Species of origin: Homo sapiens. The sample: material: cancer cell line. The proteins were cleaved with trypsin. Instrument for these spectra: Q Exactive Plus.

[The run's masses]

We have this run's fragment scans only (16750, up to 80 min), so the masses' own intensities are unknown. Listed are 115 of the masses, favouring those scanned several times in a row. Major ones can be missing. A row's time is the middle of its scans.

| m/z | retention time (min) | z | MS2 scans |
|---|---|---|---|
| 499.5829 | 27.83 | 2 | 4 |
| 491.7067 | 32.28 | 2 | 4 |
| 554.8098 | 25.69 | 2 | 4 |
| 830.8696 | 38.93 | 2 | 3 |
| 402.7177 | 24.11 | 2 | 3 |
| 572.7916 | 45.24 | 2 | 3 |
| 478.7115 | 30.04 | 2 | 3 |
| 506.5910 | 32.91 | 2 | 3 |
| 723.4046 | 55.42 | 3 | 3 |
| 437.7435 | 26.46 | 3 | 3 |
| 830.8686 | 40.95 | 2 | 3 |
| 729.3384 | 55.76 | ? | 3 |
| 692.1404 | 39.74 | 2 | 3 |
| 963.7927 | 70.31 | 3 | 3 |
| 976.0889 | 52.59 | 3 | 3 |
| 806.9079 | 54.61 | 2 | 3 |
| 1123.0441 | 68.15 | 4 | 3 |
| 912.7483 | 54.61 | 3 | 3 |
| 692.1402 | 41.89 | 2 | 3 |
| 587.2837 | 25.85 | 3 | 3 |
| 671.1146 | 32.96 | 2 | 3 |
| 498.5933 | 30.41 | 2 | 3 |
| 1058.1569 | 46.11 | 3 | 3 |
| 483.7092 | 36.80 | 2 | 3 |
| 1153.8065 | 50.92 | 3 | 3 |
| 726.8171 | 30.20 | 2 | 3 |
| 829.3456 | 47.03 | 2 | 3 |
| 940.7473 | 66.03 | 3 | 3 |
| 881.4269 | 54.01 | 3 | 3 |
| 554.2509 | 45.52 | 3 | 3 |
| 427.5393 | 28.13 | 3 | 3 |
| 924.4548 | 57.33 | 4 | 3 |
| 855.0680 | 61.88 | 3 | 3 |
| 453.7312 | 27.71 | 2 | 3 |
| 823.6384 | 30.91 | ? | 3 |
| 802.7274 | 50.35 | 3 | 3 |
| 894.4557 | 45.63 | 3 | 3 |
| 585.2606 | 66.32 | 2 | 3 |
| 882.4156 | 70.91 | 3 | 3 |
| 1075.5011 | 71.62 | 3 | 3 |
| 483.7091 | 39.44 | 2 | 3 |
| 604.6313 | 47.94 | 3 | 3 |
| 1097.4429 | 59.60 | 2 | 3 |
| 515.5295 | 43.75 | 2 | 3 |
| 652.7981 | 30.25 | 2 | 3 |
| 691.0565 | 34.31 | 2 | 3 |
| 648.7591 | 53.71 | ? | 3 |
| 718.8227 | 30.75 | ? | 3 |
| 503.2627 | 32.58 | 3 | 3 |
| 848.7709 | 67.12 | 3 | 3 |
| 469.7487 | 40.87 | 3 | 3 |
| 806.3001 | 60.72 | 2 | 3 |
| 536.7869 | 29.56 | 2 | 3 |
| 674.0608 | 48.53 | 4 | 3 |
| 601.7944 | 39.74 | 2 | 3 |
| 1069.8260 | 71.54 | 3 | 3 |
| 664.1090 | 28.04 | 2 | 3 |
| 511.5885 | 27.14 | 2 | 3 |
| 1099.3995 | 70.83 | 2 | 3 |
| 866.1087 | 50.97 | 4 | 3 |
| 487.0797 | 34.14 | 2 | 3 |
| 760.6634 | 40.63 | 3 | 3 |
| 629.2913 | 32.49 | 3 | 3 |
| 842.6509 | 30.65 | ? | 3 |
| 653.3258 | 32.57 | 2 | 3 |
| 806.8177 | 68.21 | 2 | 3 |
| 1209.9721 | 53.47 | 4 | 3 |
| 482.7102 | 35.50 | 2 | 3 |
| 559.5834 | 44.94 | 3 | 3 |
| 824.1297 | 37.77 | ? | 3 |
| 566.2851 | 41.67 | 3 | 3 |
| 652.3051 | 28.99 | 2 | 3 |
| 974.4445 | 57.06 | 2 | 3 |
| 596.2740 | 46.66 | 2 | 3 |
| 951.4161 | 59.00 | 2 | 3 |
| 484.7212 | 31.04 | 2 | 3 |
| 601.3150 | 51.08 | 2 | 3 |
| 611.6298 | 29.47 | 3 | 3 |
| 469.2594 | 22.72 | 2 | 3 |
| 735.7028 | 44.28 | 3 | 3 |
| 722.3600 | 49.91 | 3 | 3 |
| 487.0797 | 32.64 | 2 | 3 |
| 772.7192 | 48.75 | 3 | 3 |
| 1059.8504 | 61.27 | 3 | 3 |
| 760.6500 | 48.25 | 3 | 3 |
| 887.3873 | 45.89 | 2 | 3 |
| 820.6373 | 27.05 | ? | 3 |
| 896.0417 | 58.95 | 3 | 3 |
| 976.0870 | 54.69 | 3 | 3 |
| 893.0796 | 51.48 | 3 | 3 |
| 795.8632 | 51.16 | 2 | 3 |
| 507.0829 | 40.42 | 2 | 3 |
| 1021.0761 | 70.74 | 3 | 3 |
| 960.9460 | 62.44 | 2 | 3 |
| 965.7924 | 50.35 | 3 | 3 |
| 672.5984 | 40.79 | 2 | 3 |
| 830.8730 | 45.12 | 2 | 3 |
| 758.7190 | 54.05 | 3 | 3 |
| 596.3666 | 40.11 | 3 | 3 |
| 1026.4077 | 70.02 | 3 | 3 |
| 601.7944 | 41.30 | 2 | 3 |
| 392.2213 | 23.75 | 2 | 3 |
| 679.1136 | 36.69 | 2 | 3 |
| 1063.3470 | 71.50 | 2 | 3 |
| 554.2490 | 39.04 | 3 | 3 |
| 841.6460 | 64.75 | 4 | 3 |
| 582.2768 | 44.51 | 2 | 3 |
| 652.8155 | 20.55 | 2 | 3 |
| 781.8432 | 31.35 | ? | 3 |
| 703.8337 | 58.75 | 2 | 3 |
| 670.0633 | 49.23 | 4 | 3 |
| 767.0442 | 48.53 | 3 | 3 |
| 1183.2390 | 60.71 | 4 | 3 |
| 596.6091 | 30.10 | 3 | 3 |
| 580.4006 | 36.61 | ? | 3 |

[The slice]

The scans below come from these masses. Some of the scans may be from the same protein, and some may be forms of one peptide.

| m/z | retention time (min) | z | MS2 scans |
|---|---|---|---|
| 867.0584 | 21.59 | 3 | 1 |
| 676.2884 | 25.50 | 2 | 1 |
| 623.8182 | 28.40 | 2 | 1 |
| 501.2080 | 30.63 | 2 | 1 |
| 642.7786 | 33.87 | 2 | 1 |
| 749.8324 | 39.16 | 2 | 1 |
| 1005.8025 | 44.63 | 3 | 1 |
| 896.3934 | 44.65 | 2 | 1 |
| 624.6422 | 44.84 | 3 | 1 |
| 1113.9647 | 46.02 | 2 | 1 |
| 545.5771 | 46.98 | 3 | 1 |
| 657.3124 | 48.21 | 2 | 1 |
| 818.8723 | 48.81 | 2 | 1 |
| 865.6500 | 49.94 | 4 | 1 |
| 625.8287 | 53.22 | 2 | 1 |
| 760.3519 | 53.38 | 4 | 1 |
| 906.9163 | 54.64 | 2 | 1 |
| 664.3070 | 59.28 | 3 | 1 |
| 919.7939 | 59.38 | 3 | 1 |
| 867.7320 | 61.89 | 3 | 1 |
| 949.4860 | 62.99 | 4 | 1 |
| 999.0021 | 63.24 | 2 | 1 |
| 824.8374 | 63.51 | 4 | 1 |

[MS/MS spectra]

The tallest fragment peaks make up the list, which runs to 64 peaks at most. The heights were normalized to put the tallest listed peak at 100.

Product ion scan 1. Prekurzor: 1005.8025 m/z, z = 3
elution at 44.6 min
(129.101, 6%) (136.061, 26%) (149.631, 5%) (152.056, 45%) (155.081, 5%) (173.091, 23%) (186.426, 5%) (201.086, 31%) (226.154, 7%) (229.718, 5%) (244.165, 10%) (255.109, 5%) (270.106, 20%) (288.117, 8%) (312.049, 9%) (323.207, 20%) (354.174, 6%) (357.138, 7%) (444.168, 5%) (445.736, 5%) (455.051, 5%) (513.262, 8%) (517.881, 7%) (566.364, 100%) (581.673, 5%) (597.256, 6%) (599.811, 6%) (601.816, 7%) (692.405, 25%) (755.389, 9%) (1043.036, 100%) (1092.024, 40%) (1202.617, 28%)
Shortlist: {"AESSSGGGTVPSSAGILEQGPSPGDGS(ph)PPKPK": "55%"}
Peak assignments:
* 1043.036 = y22-H3PO4 2+
* 566.364 = y5
* 1092.024 = y22 2+
* 201.086 = b2
* 1202.617 = y13-H3PO4
* 692.405 = y7-H3PO4
* 173.091 = a2
* 323.207 = PPK internal
* 270.106 = b3-H2O
* 244.165 = y2
* 288.117 = b3
* 513.262 = PSSAGI internal
* 357.138 = b4-H2O
* 601.816 = y13-H3PO4 2+
* 226.154 = y2-H2O
* 129.101 = y1-H2O
* 444.168 = b5-H2O
* 155.081 = GP internal

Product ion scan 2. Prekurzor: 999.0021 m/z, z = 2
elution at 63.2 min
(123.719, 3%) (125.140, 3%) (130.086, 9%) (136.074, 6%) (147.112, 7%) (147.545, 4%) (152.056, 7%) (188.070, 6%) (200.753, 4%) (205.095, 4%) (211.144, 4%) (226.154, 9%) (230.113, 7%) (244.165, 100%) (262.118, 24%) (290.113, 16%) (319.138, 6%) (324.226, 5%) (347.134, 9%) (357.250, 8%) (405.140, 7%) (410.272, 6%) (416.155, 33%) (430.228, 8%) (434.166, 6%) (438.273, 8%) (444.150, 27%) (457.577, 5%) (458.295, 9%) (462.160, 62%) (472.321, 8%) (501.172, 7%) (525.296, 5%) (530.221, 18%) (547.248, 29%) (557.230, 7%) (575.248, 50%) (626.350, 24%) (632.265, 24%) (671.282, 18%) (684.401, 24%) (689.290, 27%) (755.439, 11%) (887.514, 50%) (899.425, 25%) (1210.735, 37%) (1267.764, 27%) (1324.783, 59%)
Shortlist: {"GS(ph)YGDLGGPIITTQVTIPK": "99%"}
Peak assignments:
* 244.165 = y2
* 462.160 = b5-H3PO4
* 1324.783 = y13
* 575.248 = b6-H3PO4
* 887.514 = y8
* 1210.735 = y11
* 1267.764 = y12
* 689.290 = b8-H3PO4
* 899.425 = b10-H3PO4
* 632.265 = b7-H3PO4
* 290.113 = b3-H3PO4
* 458.295 = y4
* 130.086 = y1-NH3
* 226.154 = y2-H2O
* 347.134 = b4-H3PO4
* 357.250 = y3
* 430.228 = TTQV internal
* 147.112 = y1
* 230.113 = TQ internal
* 136.074 = imm. Y
* 324.226 = PII internal
* 211.144 = PI internal

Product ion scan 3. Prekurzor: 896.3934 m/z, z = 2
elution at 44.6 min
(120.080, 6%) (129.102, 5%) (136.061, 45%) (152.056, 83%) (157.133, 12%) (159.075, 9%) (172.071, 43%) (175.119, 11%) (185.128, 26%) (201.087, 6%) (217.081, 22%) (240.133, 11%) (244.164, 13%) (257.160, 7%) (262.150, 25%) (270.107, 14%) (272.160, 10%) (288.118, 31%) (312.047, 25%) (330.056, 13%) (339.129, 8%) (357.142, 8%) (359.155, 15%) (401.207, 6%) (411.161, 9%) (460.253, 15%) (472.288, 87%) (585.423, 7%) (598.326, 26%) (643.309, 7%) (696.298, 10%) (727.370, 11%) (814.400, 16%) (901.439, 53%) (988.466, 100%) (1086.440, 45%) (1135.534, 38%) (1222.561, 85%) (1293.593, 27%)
Shortlist: {"IASEASFSSSEGS(ph)PLSR": "98%"}
Peak assignments:
* 988.466 = y10-H3PO4
* 472.288 = y4
* 1222.561 = y12-H3PO4
* 901.439 = y9-H3PO4
* 1086.440 = y10
* 1135.534 = y11-H3PO4
* 288.118 = ASE internal
* 1293.593 = y13-H3PO4
* 598.326 = y6-H3PO4
* 185.128 = b2
* 262.150 = y2
* 217.081 = SE internal
* 814.400 = y8-H3PO4
* 359.155 = ASEA internal
* 270.107 = ASE-H2O internal
* 244.164 = a3
* 157.133 = a2
* 175.119 = y1
* 727.370 = y7-H3PO4
* 696.298 = y6
* 272.160 = b3
* 159.075 = AS internal
* 401.207 = b4
* 201.087 = EA internal
* 120.080 = imm. F

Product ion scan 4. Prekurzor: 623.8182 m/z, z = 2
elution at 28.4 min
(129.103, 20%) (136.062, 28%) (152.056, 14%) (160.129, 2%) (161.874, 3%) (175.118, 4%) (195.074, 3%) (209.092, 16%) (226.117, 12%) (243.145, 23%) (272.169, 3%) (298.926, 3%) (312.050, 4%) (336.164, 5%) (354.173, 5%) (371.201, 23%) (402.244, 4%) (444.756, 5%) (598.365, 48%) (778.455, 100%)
Shortlist: {"NKQPT(ph)PVNIR": "99%"}
Peak assignments:
* 778.455 = y7-H3PO4
* 598.365 = y5
* 243.145 = b2
* 371.201 = b3
* 226.117 = b2-NH3
* 354.173 = b3-NH3
* 402.244 = y3
* 175.118 = y1

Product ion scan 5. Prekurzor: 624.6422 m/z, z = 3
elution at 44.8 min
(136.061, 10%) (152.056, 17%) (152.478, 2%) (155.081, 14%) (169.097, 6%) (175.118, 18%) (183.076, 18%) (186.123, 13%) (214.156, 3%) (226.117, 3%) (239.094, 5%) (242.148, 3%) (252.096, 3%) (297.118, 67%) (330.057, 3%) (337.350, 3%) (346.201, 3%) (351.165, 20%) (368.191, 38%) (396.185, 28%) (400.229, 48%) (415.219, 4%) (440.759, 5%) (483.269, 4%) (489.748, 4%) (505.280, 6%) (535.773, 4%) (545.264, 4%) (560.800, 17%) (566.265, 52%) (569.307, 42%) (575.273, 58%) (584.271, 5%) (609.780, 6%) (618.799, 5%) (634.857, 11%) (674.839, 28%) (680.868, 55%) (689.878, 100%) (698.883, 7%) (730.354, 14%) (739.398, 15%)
Shortlist: {"(pyro)-QANVQIQEIQRT(ph)PQR": "99%"}
Peak assignments:
* 689.878 = y11-H3PO4 2+
* 297.118 = b3
* 400.229 = y3
* 569.307 = y9-H3PO4 2+
* 368.191 = a4
* 674.839 = y10 2+
* 396.185 = b4
* 183.076 = b2
* 175.118 = y1
* 155.081 = a2
* 730.354 = y11-NH3 2+
* 609.780 = y9-NH3 2+
* 505.280 = y8-H3PO4 2+
* 440.759 = y7-H3PO4 2+
* 483.269 = y4-H3PO4
* 489.748 = y7 2+
* 545.264 = y8-H2O 2+
* 242.148 = QI internal
* 226.117 = PQ internal
* 214.156 = QI-CO internal

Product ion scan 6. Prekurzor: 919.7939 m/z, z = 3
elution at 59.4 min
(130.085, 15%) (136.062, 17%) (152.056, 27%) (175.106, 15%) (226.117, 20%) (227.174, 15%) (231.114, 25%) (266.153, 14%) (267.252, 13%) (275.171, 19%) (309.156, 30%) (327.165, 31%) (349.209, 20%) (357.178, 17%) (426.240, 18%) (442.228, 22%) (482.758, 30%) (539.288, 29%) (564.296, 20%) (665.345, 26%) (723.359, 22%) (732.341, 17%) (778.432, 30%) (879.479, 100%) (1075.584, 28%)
Shortlist: {"TTPSATSLPQTVVMTS(ph)PVTLTSQTTK": "30%", "TT(ph)PSATSLPQTVVMTSPVTLTSQTTK": "10%"}
Peak assignments under the best match:
* 879.479 = y8
* 327.165 = PQT internal
* 778.432 = y7
* 309.156 = PQT-H2O internal
* 1075.584 = y10
* 665.345 = y6
* 231.114 = VM internal
* 349.209 = y3
* 564.296 = y5
* 226.117 = PQ internal
* 357.178 = TPSA internal
* 130.085 = y1-NH3
* 175.106 = y3 2+

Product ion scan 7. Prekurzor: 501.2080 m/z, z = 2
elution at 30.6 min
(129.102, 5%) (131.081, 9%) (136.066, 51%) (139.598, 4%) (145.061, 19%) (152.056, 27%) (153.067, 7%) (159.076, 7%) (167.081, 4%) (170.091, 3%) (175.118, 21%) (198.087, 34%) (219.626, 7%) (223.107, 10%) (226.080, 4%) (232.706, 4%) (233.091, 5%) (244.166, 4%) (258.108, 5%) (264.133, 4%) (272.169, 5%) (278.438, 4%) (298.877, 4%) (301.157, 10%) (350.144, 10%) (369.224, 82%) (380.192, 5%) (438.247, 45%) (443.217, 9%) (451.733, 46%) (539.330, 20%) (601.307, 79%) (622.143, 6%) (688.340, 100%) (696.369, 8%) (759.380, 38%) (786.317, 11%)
Shortlist: {"GSASYS(ph)PPR": "99%"}
Peak assignments:
* 688.340 = y6-H3PO4
* 369.224 = y3
* 601.307 = y5-H3PO4
* 438.247 = y4-H3PO4
* 759.380 = y7-H3PO4
* 198.087 = b3-H2O
* 175.118 = y1
* 145.061 = b2
* 786.317 = y6
* 301.157 = y5-H3PO4 2+
* 350.144 = y5 2+
* 131.081 = SA-CO internal
* 159.076 = SA internal
* 219.626 = y4-H3PO4 2+
* 272.169 = y2
* 380.192 = y7-H3PO4 2+

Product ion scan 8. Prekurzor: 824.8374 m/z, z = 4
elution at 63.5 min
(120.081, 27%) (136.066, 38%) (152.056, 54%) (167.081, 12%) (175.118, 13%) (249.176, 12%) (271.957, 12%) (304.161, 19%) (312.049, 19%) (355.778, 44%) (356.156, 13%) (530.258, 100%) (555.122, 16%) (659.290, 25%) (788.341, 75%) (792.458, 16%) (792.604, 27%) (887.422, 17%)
Shortlist: {"YQDEVFGGFVTEPQEES(ph)EEEVEEPEER": "30%", "YQDEVFGGFVT(ph)EPQEESEEEVEEPEER": "20%", "Y(ph)QDEVFGGFVTEPQEESEEEVEEPEER": "10%"}
Peak assignments under the best match:
* 530.258 = y4
* 788.341 = y6
* 120.081 = imm. F
* 659.290 = y5
* 304.161 = y2
* 887.422 = y7
* 175.118 = y1

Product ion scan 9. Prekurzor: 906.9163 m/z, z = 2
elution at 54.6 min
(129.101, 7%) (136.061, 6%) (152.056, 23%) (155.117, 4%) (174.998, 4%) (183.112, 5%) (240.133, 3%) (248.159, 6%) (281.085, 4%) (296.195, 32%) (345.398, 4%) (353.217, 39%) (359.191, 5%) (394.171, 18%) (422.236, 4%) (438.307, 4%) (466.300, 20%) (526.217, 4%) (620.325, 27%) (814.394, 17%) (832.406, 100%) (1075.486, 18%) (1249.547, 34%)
Shortlist: {"S(ph)LLGLSNSEPN(deam)GSVETK": "90%"}
Peak assignments:
* 832.406 = y8
* 353.217 = b4-H3PO4
* 1249.547 = y12
* 296.195 = b3-H3PO4
* 620.325 = y6
* 466.300 = b5-H3PO4
* 394.171 = b3
* 814.394 = y8-H2O
* 129.101 = y1-H2O
* 248.159 = y2
* 183.112 = b2-H3PO4
* 359.191 = y3-H2O
* 281.085 = b2

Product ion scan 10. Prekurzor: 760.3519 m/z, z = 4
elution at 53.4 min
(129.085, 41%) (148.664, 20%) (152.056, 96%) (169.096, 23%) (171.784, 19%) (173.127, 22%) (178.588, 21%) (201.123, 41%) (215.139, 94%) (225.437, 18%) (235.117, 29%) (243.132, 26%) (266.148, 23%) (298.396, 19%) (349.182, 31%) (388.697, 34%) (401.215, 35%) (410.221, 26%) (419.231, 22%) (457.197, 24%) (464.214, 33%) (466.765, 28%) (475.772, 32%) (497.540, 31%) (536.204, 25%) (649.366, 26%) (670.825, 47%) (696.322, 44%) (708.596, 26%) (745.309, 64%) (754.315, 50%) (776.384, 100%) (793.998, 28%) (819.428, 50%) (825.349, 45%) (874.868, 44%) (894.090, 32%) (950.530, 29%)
Shortlist: {"ELPPAAAIGATSLVAAPHSSS(ph)SS(ph)PSKDSSR": "10%", "ELPPAAAIGATSLVAAPHSS(ph)SSS(ph)PSKDSSR": "10%", "ELPPAAAIGATSLVAAPHS(ph)SSSS(ph)PSKDSSR": "10%", "ELPPAAAIGATSLVAAPHSSSS(ph)S(ph)PSKDSSR": "5%"}
Peak assignments under the best match:
* 776.384 = y7
* 215.139 = a2
* 754.315 = y14-H3PO4 2+
* 825.349 = y16-H3PO4 2+
* 874.868 = y17-H3PO4 2+
* 388.697 = y7 2+
* 464.214 = y4
* 349.182 = y3
* 243.132 = b2
* 266.148 = PPA internal
* 419.231 = b4-H2O

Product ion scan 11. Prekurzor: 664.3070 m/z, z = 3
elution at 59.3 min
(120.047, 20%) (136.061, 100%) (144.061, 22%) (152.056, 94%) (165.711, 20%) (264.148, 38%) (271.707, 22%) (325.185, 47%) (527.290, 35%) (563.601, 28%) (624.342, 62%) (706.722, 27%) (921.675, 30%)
Shortlist: {"TC(cam)PVQLWVDST(ph)PPPGTR": "20%", "TC(cam)PVQLWVDS(ph)TPPPGTR": "20%", "T(ph)C(cam)PVQLWVDSTPPPGTR": "20%"}
Peak assignments under the best match:
* 624.342 = y6
* 325.185 = PVQ internal
* 264.148 = y5 2+
* 527.290 = y5

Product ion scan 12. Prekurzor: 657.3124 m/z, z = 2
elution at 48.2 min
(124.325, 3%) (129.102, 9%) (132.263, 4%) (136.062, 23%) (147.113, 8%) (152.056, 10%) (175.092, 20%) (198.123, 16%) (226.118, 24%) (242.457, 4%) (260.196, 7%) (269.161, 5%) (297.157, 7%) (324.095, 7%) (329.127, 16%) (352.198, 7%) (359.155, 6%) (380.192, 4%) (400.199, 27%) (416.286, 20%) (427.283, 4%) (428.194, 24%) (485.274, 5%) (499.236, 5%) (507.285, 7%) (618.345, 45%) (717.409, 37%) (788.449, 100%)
Shortlist: {"MAS(ph)GVAVSDGVIK": "99%"}
Peak assignments:
* 788.449 = y8
* 618.345 = y6
* 717.409 = y7
* 428.194 = b5-H3PO4
* 416.286 = y4
* 175.092 = a2
* 329.127 = b4-H3PO4
* 129.102 = y1-H2O
* 147.113 = y1
* 260.196 = y2
* 507.285 = y11-H3PO4 2+
* 324.095 = S(ph)GV internal
* 359.155 = VSDG internal
* 499.236 = b6-H3PO4

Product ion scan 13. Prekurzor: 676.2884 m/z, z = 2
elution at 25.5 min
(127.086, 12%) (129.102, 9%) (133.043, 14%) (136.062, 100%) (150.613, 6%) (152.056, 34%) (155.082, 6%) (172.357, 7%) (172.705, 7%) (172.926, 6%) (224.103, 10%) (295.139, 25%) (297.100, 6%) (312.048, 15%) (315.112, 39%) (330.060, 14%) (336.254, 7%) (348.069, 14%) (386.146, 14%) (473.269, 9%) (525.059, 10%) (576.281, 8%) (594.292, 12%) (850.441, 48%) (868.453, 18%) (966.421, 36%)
Shortlist: {"GPC(cam)APAASS(ph)PTQK": "70%", "GPC(cam)APAAS(ph)SPTQK": "20%"}
Peak assignments under the best match:
* 315.112 = b3
* 966.421 = y9
* 868.453 = y9-H3PO4
* 133.043 = imm. C(cam)
* 386.146 = b4
* 127.086 = a2
* 129.102 = y1-H2O
* 473.269 = y4
* 297.100 = b3-H2O
* 155.082 = b2

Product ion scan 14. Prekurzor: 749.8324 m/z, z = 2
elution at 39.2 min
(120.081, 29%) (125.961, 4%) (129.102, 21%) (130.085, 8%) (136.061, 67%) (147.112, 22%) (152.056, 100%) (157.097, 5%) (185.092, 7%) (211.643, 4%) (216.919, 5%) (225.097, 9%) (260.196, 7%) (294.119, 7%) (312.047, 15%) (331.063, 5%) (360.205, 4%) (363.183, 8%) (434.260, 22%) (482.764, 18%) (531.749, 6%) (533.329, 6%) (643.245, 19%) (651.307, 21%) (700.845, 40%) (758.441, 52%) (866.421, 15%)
Shortlist: {"DSFSHS(ph)PGAVSSLK": "90%"}
Peak assignments:
* 758.441 = y8
* 700.845 = precursor-H3PO4 2+
* 120.081 = imm. F
* 434.260 = y4
* 147.112 = y1
* 129.102 = y1-H2O
* 643.245 = b6-H3PO4
* 482.764 = y10-H3PO4 2+
* 225.097 = SH internal
* 130.085 = y1-NH3
* 260.196 = y2
* 533.329 = y5
* 531.749 = y10 2+

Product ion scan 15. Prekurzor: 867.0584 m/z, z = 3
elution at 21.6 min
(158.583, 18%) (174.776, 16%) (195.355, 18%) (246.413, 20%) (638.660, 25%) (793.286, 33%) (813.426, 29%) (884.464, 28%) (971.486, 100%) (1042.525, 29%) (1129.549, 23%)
Shortlist: {"ASNTST(ph)PTKGNTETSASASQTNHVK": "20%", "AS(ph)NTSTPTKGNTETSASASQTNHVK": "10%", "ASNTS(ph)TPTKGNTETSASASQTNHVK": "10%", "ASNTSTPTKGNT(ph)ETSASASQTNHVK": "5%"}
Peak assignments under the best match:
* 971.486 = y9
* 813.426 = y7
* 1042.525 = y10
* 884.464 = y8
* 1129.549 = y11

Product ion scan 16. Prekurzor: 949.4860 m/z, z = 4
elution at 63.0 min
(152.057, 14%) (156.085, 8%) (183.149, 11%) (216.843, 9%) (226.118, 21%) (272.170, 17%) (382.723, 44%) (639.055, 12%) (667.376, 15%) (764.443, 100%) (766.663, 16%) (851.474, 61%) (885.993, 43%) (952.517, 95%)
Shortlist: {"EVTPILAQTQSSGPQTSTTPQVLS(ph)PTITSPPNALPR": "15%", "EVT(ph)PILAQTQSSGPQTSTTPQVLSPTITSPPNALPR": "15%", "EVTPILAQTQSSGPQTSTT(ph)PQVLSPTITSPPNALPR": "10%"}
Peak assignments under the best match:
* 764.443 = y7
* 952.517 = y9
* 851.474 = y8
* 382.723 = y7 2+
* 226.118 = PQ internal
* 272.170 = y2
* 667.376 = y6

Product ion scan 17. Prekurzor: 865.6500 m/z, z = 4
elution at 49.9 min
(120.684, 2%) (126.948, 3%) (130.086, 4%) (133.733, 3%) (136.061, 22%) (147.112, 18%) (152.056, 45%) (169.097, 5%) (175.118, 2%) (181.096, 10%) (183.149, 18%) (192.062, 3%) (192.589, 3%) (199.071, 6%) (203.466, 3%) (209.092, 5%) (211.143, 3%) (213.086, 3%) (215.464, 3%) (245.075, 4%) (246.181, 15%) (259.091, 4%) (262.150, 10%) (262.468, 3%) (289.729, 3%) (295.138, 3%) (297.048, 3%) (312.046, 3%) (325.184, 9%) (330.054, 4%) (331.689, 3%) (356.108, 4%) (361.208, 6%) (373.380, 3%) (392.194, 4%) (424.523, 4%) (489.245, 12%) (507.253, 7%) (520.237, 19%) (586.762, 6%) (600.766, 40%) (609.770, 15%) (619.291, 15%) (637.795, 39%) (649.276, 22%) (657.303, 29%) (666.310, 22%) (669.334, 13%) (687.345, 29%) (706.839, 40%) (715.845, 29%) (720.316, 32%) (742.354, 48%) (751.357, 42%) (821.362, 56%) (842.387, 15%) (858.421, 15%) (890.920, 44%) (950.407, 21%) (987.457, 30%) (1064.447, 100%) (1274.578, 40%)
Shortlist: {"APVSSTESVIQSNT(ph)PTPPPSQPLNETAEEESR": "45%", "APVSSTESVIQS(ph)NTPTPPPSQPLNETAEEESR": "15%", "APVSSTESVIQSNTPT(ph)PPPSQPLNETAEEESR": "15%"}
Peak assignments under the best match:
* 1064.447 = y9
* 821.362 = y7
* 890.920 = y16 2+
* 1274.578 = y11
* 637.795 = y11 2+
* 720.316 = y6
* 649.276 = y5
* 950.407 = y8
* 520.237 = y4
* 183.149 = PL-CO internal
* 842.387 = y15 2+
* 858.421 = b9
* 262.150 = y2
* 325.184 = PLN internal
* 507.253 = PPPSQ internal
* 169.097 = b2
* 259.091 = EE internal
* 211.143 = PL internal
* 175.118 = y1

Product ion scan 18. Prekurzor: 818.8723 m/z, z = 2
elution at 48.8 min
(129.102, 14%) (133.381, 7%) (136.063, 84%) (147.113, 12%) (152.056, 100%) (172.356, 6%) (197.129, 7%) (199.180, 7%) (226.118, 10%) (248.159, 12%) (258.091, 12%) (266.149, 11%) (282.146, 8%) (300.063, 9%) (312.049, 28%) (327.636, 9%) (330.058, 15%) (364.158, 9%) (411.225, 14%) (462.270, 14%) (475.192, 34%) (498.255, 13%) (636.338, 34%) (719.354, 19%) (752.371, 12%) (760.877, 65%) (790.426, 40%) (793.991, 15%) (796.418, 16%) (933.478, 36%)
Shortlist: {"(pyro)-QSS(ph)PQLHNLASYTK": "70%", "(pyro)-QS(ph)SPQLHNLASYTK": "30%"}
Peak assignments under the best match:
* 933.478 = y8
* 636.338 = y11 2+
* 796.418 = y7
* 129.102 = y1-H2O
* 411.225 = y3
* 498.255 = y4
* 248.159 = y2
* 147.113 = y1

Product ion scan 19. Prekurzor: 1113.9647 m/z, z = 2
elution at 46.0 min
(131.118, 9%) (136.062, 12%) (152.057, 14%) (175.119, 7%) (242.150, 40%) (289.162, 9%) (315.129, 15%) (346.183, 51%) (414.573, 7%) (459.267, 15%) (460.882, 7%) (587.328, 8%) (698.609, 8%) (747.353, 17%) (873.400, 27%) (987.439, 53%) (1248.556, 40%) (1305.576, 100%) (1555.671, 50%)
Shortlist: {"LQSSSASYGGGFGGGS(ph)C(cam)QLGGGR": "99%"}
Peak assignments:
* 1305.576 = y15-H3PO4
* 987.439 = y11-H3PO4
* 346.183 = y4
* 1555.671 = y17-H3PO4
* 242.150 = b2
* 1248.556 = y14-H3PO4
* 873.400 = y9-H3PO4
* 747.353 = y7
* 459.267 = y5
* 289.162 = y3
* 587.328 = y6
* 175.119 = y1

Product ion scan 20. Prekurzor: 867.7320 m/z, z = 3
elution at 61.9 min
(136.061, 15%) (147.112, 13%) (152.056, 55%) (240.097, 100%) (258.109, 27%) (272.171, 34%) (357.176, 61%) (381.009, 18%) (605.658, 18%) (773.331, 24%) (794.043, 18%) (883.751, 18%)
Shortlist: {"(ac)-SQVMSS(ph)PLLAGGHAVSLAPC(cam)DEPR": "30%", "(ac)-SQVMSSPLLAGGHAVS(ph)LAPC(cam)DEPR": "25%", "(ac)-SQVMS(ph)SPLLAGGHAVSLAPC(cam)DEPR": "5%"}
Peak assignments under the best match:
* 240.097 = b2-H2O
* 357.176 = b3
* 272.171 = y2
* 258.109 = b2
* 773.331 = y6

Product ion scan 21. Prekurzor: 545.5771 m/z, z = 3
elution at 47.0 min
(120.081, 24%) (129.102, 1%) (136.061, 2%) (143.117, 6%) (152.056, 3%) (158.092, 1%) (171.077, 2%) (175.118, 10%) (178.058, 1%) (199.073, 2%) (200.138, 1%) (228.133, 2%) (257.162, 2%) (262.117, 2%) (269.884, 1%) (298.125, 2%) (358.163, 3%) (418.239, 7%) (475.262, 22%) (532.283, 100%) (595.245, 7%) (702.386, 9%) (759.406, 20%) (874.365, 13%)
Shortlist: {"QSSATS(ph)SFGGLGGGSVR": "25%", "QSS(ph)ATSSFGGLGGGSVR": "20%", "QSSATSS(ph)FGGLGGGSVR": "20%", "QSSAT(ph)SSFGGLGGGSVR": "15%"}
Peak assignments under the best match:
* 532.283 = y6
* 120.081 = imm. F
* 475.262 = y5
* 759.406 = y9
* 175.118 = y1
* 702.386 = y8
* 418.239 = y4
* 199.073 = b2-NH3
* 257.162 = y2-NH3
* 228.133 = GGL internal
* 262.117 = FGG internal
* 158.092 = y1-NH3

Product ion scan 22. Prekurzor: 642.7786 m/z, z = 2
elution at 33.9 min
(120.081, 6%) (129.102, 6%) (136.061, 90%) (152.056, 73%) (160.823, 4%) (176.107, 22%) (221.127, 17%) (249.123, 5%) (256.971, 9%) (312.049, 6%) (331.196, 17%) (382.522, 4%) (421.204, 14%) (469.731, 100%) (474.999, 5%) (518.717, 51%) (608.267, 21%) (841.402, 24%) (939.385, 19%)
Shortlist: {"FTPPAESGS(ph)PSK": "65%", "FTPPAES(ph)GSPSK": "20%"}
Peak assignments under the best match:
* 469.731 = y10-H3PO4 2+
* 518.717 = y10 2+
* 841.402 = y9-H3PO4
* 939.385 = y9
* 221.127 = a2
* 331.196 = y3
* 421.204 = y9-H3PO4 2+
* 129.102 = y1-H2O
* 120.081 = imm. F
* 249.123 = b2

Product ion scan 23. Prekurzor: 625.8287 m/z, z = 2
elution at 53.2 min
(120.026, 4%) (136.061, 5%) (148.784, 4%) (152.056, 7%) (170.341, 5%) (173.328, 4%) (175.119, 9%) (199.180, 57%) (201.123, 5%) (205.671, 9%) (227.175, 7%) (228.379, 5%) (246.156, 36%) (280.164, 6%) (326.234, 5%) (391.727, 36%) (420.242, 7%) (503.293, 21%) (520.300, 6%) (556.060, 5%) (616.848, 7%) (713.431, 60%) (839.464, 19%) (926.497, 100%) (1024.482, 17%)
Shortlist: {"IISGS(ph)PLGSLAR": "98%"}
Peak assignments:
* 926.497 = y10-H3PO4
* 713.431 = y7
* 199.180 = a2
* 391.727 = y8-H3PO4 2+
* 246.156 = y2
* 503.293 = y5
* 1024.482 = y10
* 175.119 = y1
* 227.175 = b2
* 420.242 = y9-H3PO4 2+
* 520.300 = y11-H3PO4 2+
* 201.123 = IS internal

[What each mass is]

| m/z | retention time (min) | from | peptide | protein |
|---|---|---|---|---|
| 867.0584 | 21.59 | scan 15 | ASNTST(ph)PTKGNTETSASASQTNHVK (only a guess) | CDK13, if the peptide is right |
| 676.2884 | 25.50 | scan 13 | GPC(cam)APAASS(ph)PTQK (site uncertain) | CRYBG2 |
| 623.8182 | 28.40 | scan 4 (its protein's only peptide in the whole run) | NKQPT(ph)PVNIR | CHTOP (rests on one peptide) |
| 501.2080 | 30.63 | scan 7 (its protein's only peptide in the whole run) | GSASYS(ph)PPR | POLR1D (rests on one peptide) |
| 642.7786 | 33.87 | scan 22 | FTPPAESGS(ph)PSK (site uncertain) | RAPH1 |
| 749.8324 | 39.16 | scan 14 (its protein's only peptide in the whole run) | DSFSHS(ph)PGAVSSLK | WDCP (rests on one peptide) |
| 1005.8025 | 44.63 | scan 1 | AESSSGGGTVPSSAGILEQGPSPGDGS(ph)PPKPK (uncertain) | ARHGAP17, if the peptide is right |
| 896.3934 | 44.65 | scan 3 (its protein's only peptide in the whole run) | IASEASFSSSEGS(ph)PLSR | KIZ (rests on one peptide) |
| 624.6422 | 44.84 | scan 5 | (pyro)-QANVQIQEIQRT(ph)PQR | L1RE1 |
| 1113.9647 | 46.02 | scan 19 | LQSSSASYGGGFGGGS(ph)C(cam)QLGGGR | KRT13 (or a close relative), a contaminant |
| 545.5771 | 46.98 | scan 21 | QSSATS(ph)SFGGLGGGSVR (only a guess) | KRT19 (or a close relative), if the peptide is right |
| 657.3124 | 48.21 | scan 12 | MAS(ph)GVAVSDGVIK | CFL1 |
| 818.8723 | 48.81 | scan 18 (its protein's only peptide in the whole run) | (pyro)-QSS(ph)PQLHNLASYTK (site uncertain) | DNMBP (rests on one peptide) |
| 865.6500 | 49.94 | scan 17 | APVSSTESVIQSNT(ph)PTPPPSQPLNETAEEESR (only a guess) | EML4, if the peptide is right |
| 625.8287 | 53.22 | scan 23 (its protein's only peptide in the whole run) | IISGS(ph)PLGSLAR | CARD11 (rests on one peptide) |
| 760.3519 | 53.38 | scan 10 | ELPPAAAIGATSLVAAPHSSS(ph)SS(ph)PSKDSSR (only a guess) | GAPVD1, if the peptide is right |
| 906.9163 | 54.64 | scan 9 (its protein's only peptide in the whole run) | S(ph)LLGLSNSEPN(deam)GSVETK | STRN3 (rests on one peptide) |
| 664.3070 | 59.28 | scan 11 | TC(cam)PVQLWVDST(ph)PPPGTR (only a guess) | TP53, if the peptide is right |
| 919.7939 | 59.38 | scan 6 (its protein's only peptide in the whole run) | TTPSATSLPQTVVMTS(ph)PVTLTSQTTK (only a guess) | ATF1, if the peptide is right (rests on one peptide) |
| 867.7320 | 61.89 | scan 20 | (ac)-SQVMSS(ph)PLLAGGHAVSLAPC(cam)DEPR (only a guess) | TNS4, if the peptide is right |
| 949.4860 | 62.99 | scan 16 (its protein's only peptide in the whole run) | EVTPILAQTQSSGPQTSTTPQVLS(ph)PTITSPPNALPR (only a guess) | CDC27, if the peptide is right (rests on one peptide) |
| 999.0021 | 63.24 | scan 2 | GS(ph)YGDLGGPIITTQVTIPK | HNRNPK |
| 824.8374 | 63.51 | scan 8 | YQDEVFGGFVTEPQEES(ph)EEEVEEPEER (only a guess) | G3BP1, if the peptide is right |